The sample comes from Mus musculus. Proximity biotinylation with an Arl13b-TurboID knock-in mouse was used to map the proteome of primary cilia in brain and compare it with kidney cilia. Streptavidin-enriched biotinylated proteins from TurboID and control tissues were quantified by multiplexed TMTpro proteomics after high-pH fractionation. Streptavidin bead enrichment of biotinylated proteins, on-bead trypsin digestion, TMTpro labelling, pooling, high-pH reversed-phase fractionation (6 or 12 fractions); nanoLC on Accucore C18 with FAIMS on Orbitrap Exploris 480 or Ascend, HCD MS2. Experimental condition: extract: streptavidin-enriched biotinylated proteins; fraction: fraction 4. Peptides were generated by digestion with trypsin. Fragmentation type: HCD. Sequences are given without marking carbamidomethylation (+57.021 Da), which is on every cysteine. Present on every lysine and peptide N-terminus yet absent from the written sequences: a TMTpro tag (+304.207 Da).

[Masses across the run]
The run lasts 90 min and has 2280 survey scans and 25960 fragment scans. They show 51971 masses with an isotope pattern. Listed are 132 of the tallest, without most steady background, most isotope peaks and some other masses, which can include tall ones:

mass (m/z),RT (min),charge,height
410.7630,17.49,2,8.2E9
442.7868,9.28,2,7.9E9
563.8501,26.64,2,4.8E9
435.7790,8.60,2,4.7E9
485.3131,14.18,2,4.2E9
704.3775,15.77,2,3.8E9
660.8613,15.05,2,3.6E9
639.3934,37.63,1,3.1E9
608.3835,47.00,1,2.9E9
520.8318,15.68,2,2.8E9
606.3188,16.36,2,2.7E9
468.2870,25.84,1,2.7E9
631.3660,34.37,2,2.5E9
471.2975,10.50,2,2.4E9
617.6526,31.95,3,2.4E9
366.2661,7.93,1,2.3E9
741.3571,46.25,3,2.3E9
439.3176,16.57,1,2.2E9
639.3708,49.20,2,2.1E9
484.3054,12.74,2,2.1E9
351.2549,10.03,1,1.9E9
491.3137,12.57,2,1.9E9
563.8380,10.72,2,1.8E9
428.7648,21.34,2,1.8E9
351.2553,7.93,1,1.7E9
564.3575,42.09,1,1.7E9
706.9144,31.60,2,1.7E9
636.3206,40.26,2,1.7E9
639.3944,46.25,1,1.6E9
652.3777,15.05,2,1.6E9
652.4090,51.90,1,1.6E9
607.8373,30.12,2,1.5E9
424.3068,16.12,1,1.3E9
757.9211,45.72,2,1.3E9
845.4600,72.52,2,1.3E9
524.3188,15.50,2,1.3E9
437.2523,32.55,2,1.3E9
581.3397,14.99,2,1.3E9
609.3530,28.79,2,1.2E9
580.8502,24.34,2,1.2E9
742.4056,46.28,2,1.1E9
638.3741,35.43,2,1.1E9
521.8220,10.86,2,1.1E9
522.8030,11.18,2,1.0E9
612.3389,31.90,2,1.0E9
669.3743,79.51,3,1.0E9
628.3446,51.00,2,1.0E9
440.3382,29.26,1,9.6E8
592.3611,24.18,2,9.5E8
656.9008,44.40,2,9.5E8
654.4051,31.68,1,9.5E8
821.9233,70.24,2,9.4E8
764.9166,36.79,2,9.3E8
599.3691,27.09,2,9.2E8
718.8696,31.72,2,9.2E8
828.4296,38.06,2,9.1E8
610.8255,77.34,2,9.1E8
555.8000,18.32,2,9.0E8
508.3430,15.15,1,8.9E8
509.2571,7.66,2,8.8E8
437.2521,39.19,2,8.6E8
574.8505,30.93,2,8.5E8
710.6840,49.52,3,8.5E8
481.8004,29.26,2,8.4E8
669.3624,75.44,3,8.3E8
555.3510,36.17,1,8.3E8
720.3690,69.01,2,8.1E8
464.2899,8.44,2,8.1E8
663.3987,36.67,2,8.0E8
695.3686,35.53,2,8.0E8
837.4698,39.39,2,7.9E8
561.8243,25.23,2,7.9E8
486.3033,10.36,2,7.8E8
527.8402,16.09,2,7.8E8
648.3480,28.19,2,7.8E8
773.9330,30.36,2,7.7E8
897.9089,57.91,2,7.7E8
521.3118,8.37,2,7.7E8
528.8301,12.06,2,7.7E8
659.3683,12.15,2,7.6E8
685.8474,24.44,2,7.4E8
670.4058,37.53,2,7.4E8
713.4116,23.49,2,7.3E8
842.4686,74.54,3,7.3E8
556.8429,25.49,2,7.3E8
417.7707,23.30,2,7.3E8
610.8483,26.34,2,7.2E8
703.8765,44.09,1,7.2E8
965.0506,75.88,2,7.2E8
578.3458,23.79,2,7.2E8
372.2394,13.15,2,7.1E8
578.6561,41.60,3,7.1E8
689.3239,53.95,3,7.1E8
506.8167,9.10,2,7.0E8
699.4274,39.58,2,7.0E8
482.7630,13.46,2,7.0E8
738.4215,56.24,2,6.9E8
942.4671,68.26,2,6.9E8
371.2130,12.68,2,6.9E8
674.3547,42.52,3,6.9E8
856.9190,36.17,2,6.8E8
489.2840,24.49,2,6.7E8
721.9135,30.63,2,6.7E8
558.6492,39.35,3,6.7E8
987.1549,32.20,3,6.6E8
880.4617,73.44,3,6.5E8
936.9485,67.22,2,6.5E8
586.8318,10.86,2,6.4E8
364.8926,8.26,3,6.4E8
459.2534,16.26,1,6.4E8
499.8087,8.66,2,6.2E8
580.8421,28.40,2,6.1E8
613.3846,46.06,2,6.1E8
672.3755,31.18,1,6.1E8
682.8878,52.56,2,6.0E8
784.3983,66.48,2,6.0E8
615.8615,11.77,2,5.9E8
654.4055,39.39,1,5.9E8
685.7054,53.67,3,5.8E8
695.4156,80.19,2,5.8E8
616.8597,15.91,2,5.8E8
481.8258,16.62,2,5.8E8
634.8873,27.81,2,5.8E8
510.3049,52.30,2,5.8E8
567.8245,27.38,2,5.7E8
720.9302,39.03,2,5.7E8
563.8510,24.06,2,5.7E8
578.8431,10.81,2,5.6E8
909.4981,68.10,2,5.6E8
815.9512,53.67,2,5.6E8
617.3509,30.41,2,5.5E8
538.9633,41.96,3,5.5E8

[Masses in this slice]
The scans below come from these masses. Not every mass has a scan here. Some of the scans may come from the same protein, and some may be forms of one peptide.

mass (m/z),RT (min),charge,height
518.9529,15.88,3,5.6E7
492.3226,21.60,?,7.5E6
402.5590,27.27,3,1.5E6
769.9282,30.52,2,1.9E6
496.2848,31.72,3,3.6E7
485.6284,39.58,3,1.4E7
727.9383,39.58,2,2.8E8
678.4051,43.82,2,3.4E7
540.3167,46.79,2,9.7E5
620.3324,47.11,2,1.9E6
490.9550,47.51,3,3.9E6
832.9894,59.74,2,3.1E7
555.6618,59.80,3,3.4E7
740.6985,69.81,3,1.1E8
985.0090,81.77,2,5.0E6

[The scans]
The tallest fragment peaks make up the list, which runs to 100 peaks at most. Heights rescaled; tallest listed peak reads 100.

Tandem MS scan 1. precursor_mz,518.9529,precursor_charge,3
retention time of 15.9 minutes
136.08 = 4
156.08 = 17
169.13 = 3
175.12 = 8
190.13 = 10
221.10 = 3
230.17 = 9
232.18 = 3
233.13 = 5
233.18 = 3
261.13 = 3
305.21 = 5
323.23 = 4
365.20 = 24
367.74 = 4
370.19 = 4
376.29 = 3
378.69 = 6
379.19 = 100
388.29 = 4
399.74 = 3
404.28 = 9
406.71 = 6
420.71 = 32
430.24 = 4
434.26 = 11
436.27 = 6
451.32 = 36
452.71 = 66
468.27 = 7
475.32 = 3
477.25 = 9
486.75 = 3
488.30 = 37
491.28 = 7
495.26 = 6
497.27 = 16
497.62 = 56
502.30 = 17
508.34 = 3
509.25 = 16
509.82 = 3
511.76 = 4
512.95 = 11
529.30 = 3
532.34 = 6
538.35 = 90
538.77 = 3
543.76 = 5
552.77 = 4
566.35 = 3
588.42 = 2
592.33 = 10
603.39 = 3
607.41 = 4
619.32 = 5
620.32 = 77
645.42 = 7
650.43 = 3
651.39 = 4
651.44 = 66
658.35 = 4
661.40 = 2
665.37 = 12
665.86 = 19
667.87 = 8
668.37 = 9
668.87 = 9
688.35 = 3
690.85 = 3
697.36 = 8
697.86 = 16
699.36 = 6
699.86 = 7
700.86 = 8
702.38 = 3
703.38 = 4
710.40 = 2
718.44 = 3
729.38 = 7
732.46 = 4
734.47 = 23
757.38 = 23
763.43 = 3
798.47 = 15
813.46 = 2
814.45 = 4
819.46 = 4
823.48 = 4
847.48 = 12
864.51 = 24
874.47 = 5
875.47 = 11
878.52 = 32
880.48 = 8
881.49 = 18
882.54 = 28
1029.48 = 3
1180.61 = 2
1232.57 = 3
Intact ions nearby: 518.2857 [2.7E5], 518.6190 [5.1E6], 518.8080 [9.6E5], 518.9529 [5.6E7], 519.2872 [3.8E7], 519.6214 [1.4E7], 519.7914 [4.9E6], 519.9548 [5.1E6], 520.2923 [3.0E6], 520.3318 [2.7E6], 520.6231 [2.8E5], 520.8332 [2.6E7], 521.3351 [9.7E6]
What it could be:
1. EGEHM[Oxidation]LSK 99%
Fragment ions:
y1 451.32
y2 538.35
y3 651.44
y4 798.47
y4^2+ 399.74
y5^2+ 468.27
b1 434.26
b2 491.28
b3 620.32
b4 757.38
b4^2+ 379.19
b5^2+ 452.71
b6^2+ 509.25
b7^2+ 552.77
y4-CH4SO 734.47
y4-CH4SO^2+ 367.74
y5-CH4SO^2+ 436.27
b4-H2O^2+ 370.19
b7-H2O^2+ 543.76
a3 592.33
a4 729.38
precursor-CH4SO^3+ 497.62
precursor-H2O^3+ 512.95
internal M[Oxidation]L-CO 233.13
internal M[Oxidation]L 261.13
whole tag 305.21

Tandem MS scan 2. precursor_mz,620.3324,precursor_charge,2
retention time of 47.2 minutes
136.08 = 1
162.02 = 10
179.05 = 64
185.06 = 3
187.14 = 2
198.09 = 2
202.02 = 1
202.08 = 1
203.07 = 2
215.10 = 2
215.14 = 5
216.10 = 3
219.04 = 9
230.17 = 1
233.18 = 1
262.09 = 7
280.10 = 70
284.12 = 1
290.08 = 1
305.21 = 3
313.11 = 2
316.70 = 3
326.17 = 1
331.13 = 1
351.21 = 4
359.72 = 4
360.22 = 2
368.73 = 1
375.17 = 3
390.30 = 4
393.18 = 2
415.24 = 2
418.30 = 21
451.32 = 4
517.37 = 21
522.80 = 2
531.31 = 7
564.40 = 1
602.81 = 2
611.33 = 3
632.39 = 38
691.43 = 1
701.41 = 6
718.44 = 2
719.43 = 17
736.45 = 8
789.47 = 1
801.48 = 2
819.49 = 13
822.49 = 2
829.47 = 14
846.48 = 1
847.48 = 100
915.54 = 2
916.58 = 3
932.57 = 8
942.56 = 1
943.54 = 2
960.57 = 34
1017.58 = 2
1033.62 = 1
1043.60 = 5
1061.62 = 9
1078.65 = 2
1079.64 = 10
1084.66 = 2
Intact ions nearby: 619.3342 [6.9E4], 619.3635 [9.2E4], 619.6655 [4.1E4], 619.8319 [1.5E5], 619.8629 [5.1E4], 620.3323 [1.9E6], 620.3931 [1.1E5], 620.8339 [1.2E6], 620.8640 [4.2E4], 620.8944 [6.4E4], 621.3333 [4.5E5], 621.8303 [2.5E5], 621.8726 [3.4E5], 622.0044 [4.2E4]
What it could be:
1. LVDSQITC 99%
Fragment ions:
y1 179.05
y2 280.10
y3 393.18
b1 418.30
b2 517.37
b3 632.39
b4 719.43
b5 847.48
b6 960.57
b7 1061.62
y2-H2O 262.09
y3-H2O 375.17
b4-H2O 701.41
b5-H2O 829.47
b6-H2O 942.56
b6-NH3 943.54
b7-H2O 1043.60
a1 390.30
a4 691.43
a5 819.49
a6 932.57
a7 1033.62
precursor-H2O^2+ 611.33
internal DS-H2O 185.06
internal IT-CO 187.14
internal SQ-H2O 198.09
internal DS 203.07
internal VD 215.10
internal IT 215.14
internal SQ 216.10
internal DSQ-H2O 313.11
internal DSQ 331.13
whole tag 305.21

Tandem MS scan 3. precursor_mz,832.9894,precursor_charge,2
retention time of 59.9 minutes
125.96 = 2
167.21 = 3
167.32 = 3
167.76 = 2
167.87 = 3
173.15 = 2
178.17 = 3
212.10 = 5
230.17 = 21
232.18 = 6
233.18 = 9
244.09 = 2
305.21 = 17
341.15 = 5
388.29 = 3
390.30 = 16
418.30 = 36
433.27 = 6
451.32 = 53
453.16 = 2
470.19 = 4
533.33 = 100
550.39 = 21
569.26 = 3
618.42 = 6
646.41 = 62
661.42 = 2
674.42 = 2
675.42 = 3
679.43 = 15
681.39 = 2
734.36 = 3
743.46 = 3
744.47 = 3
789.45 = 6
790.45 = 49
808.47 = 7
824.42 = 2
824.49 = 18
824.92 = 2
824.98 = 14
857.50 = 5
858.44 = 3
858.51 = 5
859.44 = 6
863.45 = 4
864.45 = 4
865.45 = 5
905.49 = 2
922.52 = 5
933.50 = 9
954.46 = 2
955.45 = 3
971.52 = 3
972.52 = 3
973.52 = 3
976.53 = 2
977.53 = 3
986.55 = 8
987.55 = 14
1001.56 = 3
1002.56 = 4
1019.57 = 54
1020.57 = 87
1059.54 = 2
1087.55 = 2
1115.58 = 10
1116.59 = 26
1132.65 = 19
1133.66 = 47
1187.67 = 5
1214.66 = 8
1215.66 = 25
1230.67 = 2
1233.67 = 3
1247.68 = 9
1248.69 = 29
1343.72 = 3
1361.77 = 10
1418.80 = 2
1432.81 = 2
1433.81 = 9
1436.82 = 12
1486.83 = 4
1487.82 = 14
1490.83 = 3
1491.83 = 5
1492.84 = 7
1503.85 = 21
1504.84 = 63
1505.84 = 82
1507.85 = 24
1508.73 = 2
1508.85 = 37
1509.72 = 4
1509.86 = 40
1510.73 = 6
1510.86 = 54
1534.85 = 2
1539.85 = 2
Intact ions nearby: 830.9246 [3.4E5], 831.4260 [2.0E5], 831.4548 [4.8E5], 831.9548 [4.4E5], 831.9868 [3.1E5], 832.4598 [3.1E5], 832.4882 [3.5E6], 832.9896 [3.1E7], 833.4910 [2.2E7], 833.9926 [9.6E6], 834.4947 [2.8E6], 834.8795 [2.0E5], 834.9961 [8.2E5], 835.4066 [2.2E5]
What it could be:
1. IDLPNEEVK 99%
Fragment ions:
y1 451.32
y2 550.39
y3 679.43
y4 808.47
y5 922.52
y6 1019.57
y7 1132.65
y8 1247.68
b1 418.30
b2 533.33
b3 646.41
b4 743.46
b5 857.50
b6 986.55
b7 1115.58
b8 1214.66
y3-H2O 661.42
y5-NH3 905.49
y6-H2O 1001.56
a1 390.30
a3 618.42
internal PNE 341.15
internal PNEE 470.19
internal PNEEV 569.26
whole tag 305.21
b5 13C 858.51
y6-H2O 13C 1002.56

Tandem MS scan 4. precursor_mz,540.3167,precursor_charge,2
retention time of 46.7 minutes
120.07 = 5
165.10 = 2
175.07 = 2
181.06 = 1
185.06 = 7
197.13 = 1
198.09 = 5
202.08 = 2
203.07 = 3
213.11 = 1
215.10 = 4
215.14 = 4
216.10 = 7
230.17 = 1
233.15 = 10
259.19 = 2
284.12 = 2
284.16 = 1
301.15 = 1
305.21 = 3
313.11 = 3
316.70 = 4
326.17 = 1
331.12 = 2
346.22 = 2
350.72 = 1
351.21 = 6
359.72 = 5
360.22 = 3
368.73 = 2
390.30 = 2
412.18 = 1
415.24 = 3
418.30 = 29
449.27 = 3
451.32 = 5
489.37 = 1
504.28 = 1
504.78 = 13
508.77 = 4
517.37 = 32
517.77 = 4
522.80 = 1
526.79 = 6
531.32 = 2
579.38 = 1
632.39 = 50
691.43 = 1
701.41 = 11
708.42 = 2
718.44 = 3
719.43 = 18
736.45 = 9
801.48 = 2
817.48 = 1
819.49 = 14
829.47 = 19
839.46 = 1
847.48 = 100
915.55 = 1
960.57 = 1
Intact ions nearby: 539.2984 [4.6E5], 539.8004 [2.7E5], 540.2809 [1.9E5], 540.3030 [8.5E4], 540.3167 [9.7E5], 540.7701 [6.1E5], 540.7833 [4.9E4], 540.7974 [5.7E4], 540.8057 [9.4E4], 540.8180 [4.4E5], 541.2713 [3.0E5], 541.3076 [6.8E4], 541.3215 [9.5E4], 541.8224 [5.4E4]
Against scan 2, the neutral mass is about 160.03 Da lighter. Recurring here: that scan's b1, b2, b3, b4, b5 and b6. Moved by the same mass: that scan's y2 to 120.07 (y1 here), y3 to 233.15 (y2 here).
What it could be:
1. LVDSQIT 99%
Fragment ions:
y1 120.07
y2 233.15
b1 418.30
b2 517.37
b3 632.39
b4 719.43
b5 847.48
b6 960.57
y2-H2O 215.14
b4-H2O 701.41
b5-H2O 829.47
a1 390.30
a2 489.37
a4 691.43
a5 819.49
precursor-H2O^2+ 531.32
internal DS-CO 175.07
internal DS-H2O 185.06
internal SQ-H2O 198.09
internal DS 203.07
internal VD 215.10
internal SQ 216.10
internal DSQ-H2O 313.11
internal DSQ 331.12
whole tag 305.21

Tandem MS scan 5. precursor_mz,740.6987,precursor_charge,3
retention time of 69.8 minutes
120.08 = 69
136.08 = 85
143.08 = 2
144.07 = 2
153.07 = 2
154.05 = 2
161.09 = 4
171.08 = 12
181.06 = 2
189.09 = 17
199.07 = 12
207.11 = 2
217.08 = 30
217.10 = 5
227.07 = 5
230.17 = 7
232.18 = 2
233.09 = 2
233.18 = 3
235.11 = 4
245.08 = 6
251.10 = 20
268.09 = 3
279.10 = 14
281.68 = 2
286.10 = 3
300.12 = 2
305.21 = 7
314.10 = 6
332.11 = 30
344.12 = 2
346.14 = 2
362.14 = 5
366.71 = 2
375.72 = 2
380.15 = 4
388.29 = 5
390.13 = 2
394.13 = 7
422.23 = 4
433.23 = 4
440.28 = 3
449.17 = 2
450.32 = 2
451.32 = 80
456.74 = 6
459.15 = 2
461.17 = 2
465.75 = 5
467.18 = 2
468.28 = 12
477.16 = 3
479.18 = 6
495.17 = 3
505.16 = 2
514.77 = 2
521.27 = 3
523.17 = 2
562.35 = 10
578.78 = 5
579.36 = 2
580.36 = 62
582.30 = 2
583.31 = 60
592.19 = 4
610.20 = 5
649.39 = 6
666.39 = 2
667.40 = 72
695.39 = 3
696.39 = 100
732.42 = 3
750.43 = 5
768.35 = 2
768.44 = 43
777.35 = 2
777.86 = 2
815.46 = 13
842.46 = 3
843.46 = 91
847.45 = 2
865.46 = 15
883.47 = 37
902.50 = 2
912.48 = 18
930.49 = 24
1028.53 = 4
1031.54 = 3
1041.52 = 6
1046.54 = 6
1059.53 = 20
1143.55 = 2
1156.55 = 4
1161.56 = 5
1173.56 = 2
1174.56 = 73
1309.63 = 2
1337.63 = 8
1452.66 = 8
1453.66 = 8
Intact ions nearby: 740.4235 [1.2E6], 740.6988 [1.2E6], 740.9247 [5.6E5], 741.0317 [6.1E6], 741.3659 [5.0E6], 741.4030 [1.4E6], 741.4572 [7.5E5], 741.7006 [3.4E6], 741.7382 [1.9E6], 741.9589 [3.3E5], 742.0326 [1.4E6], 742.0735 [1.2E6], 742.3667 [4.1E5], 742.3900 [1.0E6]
What it could be:
1. YDLFSEDYDTSEK 99%
Fragment ions:
y1 451.32
y2 580.36
y3 667.40
y4 768.44
y5 883.47
y6 1046.54
y7 1161.56
b1 468.28
b2 583.31
b3 696.39
b4 843.46
b5 930.49
b6 1059.53
b7 1174.56
b8 1337.63
b9 1452.66
y2-H2O 562.35
y2-H2O^2+ 281.68
y3-H2O 649.39
y4-H2O 750.43
y4-H2O^2+ 375.72
y5-H2O 865.46
y5-H2O^2+ 433.23
y6-H2O 1028.53
y6-H2O^2+ 514.77
y7-H2O 1143.55
b5-H2O 912.48
b6-H2O 1041.52
b7-H2O 1156.55
a1 440.28
a4 815.46
a5 902.50
a6 1031.54
a8 1309.63
internal TS-CO 161.09
internal TS-H2O 171.08
internal TS 189.09
internal SE-H2O 199.07
internal FS-CO 207.11
internal SE 217.08
internal FS-H2O 217.10
internal ED-H2O 227.07
internal FS 235.11
internal ED 245.08
internal DY-CO 251.10
internal DY 279.10
internal SED-H2O 314.10
internal SED 332.11
internal YDT-H2O 362.14
internal YDT 380.15
internal DYD 394.13
internal YDTS 467.18
internal FSED 479.18
internal SEDY 495.17
internal EDYD 523.17
imm(F) 120.08
imm(Y) 136.08
whole tag 305.21
b9 13C 1453.66

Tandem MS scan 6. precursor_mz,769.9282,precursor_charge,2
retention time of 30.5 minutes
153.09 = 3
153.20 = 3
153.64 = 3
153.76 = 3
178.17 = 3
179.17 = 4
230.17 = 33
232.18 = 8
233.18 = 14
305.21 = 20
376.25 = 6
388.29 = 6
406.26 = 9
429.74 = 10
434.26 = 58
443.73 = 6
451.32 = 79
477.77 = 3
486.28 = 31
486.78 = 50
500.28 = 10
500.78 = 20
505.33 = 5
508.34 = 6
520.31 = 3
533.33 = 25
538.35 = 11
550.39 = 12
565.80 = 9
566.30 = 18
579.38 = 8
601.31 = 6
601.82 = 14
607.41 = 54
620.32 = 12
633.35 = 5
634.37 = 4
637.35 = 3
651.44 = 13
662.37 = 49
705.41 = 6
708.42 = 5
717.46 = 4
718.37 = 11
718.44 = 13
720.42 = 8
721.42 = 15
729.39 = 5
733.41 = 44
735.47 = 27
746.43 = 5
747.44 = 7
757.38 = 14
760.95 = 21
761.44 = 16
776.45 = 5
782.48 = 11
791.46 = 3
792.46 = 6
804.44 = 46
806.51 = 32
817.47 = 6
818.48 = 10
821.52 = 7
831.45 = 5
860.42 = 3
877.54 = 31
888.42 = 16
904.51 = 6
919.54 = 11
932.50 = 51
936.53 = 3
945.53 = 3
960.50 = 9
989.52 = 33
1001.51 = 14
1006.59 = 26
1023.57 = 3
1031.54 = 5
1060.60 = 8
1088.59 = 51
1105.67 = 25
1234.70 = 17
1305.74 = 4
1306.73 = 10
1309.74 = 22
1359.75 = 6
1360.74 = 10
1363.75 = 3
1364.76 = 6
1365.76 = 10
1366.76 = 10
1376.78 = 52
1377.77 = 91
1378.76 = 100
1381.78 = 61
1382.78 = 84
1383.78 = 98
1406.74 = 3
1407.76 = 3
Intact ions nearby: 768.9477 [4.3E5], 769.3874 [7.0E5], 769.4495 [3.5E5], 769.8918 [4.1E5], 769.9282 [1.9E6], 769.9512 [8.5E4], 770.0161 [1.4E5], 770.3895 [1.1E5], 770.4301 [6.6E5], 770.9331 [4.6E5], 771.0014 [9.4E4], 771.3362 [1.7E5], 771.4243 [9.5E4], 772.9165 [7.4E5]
Relative to scan 1, the neutral mass is about 16.00 Da lighter. Shared peaks include that scan's b1, b3, b4, y1, y2 and y3. Moved by the same mass: scan 1's y4 to 782.48.
What it could be:
1. EGEHMLSK 99%
Fragment ions:
y1 451.32
y2 538.35
y3 651.44
y4 782.48
y5 919.54
b1 434.26
b3 620.32
b4 757.38
b5 888.42
b6 1001.51
a1 406.26
a4 729.39
a5 860.42
whole tag 305.21

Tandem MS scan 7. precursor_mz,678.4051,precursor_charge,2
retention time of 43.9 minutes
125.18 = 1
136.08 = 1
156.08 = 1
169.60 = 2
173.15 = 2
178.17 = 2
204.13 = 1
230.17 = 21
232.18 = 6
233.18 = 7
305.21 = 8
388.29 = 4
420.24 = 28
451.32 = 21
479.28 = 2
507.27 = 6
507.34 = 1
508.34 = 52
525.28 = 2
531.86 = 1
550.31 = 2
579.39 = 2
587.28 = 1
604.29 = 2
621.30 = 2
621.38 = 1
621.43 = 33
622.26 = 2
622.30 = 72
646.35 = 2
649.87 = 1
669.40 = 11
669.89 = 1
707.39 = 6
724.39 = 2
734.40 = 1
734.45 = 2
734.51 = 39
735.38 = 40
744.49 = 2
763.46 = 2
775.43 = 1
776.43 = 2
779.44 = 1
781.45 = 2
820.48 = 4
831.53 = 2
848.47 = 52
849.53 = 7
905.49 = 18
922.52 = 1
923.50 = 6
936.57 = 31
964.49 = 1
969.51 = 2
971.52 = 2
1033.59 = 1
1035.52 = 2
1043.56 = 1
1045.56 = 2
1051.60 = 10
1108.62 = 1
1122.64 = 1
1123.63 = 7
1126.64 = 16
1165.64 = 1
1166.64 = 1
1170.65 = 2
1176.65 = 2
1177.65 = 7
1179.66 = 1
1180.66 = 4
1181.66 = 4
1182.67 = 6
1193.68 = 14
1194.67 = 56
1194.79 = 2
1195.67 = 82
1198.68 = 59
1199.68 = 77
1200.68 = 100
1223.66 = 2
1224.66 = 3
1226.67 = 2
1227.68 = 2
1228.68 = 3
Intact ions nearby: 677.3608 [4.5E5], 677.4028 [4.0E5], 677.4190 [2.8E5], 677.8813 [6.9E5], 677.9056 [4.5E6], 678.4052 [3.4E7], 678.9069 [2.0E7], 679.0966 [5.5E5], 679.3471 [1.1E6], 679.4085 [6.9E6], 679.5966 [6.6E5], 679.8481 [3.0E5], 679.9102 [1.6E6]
What it could be:
1. DSDILGK 99%
Fragment ions:
y1 451.32
y2 508.34
y3 621.43
y4 734.51
y5 849.53
y6 936.57
b1 420.24
b2 507.27
b3 622.30
b4 735.38
b5 848.47
b6 905.49
y5-H2O 831.53
b3-H2O 604.29
a2 479.28
a4 707.39
a5 820.48
precursor-H2O^2+ 669.40
precursor-NH3^2+ 669.89
whole tag 305.21

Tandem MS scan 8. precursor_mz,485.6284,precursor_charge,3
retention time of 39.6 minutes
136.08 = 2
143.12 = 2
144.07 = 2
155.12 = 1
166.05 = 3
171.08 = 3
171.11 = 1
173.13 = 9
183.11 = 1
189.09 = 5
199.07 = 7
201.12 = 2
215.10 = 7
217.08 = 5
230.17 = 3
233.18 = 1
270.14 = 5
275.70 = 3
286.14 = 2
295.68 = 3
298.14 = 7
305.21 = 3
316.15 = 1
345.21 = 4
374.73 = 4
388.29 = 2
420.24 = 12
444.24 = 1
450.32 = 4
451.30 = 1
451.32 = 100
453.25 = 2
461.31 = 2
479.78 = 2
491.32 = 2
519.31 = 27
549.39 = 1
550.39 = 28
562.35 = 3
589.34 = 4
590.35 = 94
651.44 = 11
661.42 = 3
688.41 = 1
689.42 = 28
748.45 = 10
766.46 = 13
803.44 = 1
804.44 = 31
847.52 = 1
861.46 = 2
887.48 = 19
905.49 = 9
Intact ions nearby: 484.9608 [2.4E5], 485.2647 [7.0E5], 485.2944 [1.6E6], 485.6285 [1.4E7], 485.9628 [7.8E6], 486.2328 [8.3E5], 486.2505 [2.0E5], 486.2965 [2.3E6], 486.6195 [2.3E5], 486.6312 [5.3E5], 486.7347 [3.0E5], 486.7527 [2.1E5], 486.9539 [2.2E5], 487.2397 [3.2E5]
What it could be:
1. DVAVDTVK 99%
Fragment ions:
y1 451.32
y2 550.39
y2^2+ 275.70
y3 651.44
y4 766.46
b1 420.24
b2 519.31
b3 590.35
b4 689.42
b5 804.44
b6 905.49
y4-H2O 748.45
y4-H2O^2+ 374.73
y5-H2O 847.52
b6-H2O 887.48
a2 491.32
a3 562.35
a4 661.42
internal VA-CO 143.12
internal VA 171.11
internal TV-CO 173.13
internal TV-H2O 183.11
internal DT-CO 189.09
internal DT-H2O 199.07
internal TV 201.12
internal VD 215.10
internal DT 217.08
internal AVD 286.14
internal VDT-H2O 298.14
internal VDT 316.15
whole tag 305.21

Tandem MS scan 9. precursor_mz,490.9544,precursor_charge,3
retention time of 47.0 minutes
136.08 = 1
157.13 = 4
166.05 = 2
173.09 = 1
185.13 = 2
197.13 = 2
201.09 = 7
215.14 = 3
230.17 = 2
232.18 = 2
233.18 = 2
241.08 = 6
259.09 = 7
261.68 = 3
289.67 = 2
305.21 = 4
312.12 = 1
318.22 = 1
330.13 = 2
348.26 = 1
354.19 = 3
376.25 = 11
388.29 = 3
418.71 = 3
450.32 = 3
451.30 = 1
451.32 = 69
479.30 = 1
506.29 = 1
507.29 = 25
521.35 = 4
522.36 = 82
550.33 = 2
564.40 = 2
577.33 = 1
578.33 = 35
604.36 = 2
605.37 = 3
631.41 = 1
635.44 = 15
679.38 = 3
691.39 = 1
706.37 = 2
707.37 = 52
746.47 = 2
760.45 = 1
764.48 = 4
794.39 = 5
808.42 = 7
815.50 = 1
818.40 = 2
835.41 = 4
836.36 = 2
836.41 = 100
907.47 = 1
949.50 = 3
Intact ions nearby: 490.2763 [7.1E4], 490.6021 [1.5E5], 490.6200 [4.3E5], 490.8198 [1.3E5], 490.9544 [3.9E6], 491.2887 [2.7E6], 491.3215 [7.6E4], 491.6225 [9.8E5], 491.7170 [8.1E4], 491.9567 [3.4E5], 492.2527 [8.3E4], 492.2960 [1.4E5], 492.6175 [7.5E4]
What it could be:
1. AMAEELAK 99%
Fragment ions:
y1 451.32
y2 522.36
y2^2+ 261.68
y3 635.44
y3^2+ 318.22
y4 764.48
b1 376.25
b2 507.29
b3 578.33
b4 707.37
b5 836.41
b6 949.50
y4-H2O 746.47
b5-H2O 818.40
a1 348.26
a2 479.30
a3 550.33
a4 679.38
a5 808.42
internal LA-CO 157.13
internal AE-CO 173.09
internal LA 185.13
internal AE 201.09
internal EE-H2O 241.08
internal EE 259.09
internal AEE-H2O 312.12
internal AEE 330.13
whole tag 305.21

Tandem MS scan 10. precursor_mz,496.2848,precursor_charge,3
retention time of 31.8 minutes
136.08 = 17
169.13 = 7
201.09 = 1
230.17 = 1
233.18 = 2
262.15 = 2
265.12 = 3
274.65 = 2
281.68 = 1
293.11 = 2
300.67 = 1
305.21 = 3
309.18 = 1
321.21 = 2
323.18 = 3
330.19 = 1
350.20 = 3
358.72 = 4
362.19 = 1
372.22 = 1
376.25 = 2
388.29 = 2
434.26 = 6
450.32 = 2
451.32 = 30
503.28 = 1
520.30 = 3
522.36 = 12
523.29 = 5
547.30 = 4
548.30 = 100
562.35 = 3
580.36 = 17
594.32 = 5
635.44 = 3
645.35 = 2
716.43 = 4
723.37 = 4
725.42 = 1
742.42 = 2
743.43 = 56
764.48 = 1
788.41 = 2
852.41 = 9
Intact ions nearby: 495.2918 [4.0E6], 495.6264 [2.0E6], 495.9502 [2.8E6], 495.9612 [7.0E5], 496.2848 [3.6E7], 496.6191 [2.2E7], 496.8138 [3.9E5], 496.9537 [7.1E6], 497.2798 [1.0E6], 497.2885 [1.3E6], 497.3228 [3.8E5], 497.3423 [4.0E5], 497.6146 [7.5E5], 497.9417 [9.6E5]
Compared with scan 9, the neutral mass is about 15.99 Da heavier. Shared peaks include scan 9's b1, y1, y2, y3 and y4. Moved by the same mass: scan 9's b2 to 523.29, b3 to 594.32, b4 to 723.37, b5 to 852.41.
What it could be:
1. AM[Oxidation]AEELAK 98%
Fragment ions:
y1 451.32
y2 522.36
y3 635.44
y4 764.48
b1 376.25
b2 523.29
b3 594.32
b4 723.37
b5 852.41
y7-H2O^2+ 547.30
b5-CH4SO 788.41
whole tag 305.21

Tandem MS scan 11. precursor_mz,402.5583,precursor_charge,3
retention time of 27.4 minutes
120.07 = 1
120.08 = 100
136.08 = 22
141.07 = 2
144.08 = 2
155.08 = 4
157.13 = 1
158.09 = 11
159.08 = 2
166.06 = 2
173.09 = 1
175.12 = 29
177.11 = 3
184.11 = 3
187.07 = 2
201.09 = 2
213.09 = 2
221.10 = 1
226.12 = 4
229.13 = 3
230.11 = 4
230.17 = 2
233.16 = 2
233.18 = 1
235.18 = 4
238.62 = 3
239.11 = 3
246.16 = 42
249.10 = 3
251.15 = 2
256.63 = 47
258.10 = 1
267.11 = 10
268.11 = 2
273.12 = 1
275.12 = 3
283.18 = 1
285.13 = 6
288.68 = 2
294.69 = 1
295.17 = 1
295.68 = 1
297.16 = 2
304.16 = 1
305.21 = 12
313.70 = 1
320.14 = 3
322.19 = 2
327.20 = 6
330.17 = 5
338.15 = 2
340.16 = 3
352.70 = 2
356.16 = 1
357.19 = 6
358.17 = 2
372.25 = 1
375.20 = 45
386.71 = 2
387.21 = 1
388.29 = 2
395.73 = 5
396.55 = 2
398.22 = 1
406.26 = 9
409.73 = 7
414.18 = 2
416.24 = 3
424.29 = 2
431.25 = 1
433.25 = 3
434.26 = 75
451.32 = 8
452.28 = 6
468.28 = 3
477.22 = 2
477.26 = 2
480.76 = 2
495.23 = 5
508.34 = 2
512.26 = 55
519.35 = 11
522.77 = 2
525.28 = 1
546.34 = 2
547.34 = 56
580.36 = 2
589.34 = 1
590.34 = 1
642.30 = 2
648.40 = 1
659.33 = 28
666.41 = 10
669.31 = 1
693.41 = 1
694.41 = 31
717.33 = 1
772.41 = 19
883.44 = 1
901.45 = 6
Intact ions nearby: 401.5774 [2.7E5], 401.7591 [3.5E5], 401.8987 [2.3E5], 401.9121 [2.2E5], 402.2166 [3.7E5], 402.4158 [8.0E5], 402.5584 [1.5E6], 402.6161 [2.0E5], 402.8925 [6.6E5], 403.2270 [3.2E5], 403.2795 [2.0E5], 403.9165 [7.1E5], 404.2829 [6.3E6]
What it could be:
1. ELFHEAR 99%
Fragment ions:
y1 175.12
y2 246.16
y3 375.20
y4 512.26
y4^2+ 256.63
y5 659.33
y5^2+ 330.17
y6 772.41
y6^2+ 386.71
b1 434.26
b2 547.34
b3 694.41
b4^2+ 416.24
b5^2+ 480.76
y1-NH3 158.09
y2-NH3 229.13
y3-H2O 357.19
y3-NH3 358.17
y4-NH3 495.23
y5-NH3 642.30
a1 406.26
a2 519.35
a3 666.41
precursor-H2O^3+ 396.55
internal EA-CO 173.09
internal EA 201.09
internal HE-CO 239.11
internal HE-H2O 249.10
internal HE 267.11
internal FH 285.13
internal HEA-H2O 320.14
internal HEA 338.15
internal LFH 398.22
internal FHE 414.18
imm(F) 120.08
whole tag 305.21

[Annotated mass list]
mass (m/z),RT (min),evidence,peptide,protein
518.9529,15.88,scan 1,EGEHM[Oxidation]LSK,Synj1
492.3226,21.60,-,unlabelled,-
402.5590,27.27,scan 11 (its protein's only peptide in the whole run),ELFHEAR,Map3k4 (rests on one peptide)
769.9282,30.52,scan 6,EGEHMLSK,Synj1
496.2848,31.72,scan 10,AM[Oxidation]AEELAK,Tbrg4
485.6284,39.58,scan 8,DVAVDTVK,Synj1
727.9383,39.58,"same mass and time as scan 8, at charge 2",DVAVDTVK,Synj1
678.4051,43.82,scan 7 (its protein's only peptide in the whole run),DSDILGK,Hspe1 (rests on one peptide)
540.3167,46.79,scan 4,LVDSQIT,Tbrg4
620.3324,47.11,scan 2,LVDSQITC,Tbrg4
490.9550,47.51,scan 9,AMAEELAK,Tbrg4
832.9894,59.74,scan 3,IDLPNEEVK,Synj1
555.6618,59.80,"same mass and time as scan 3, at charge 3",IDLPNEEVK,Synj1
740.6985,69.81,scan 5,YDLFSEDYDTSEK,Synj1
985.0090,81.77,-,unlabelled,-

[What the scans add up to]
- Scans 1, 3, 5, 6 and 8: 4 peptides of Synaptojanin-1 (Synj1, Q8CHC4). These scans cover residues 306-313, 652-659, 735-743 and 786-798 of its 1574 residues.
- Scans 2, 4, 9 and 10: 3 peptides of FAST kinase domain-containing protein 4 (Tbrg4, Q91YM4). These scans cover residues 131-138 and 623-630 of its 630 residues.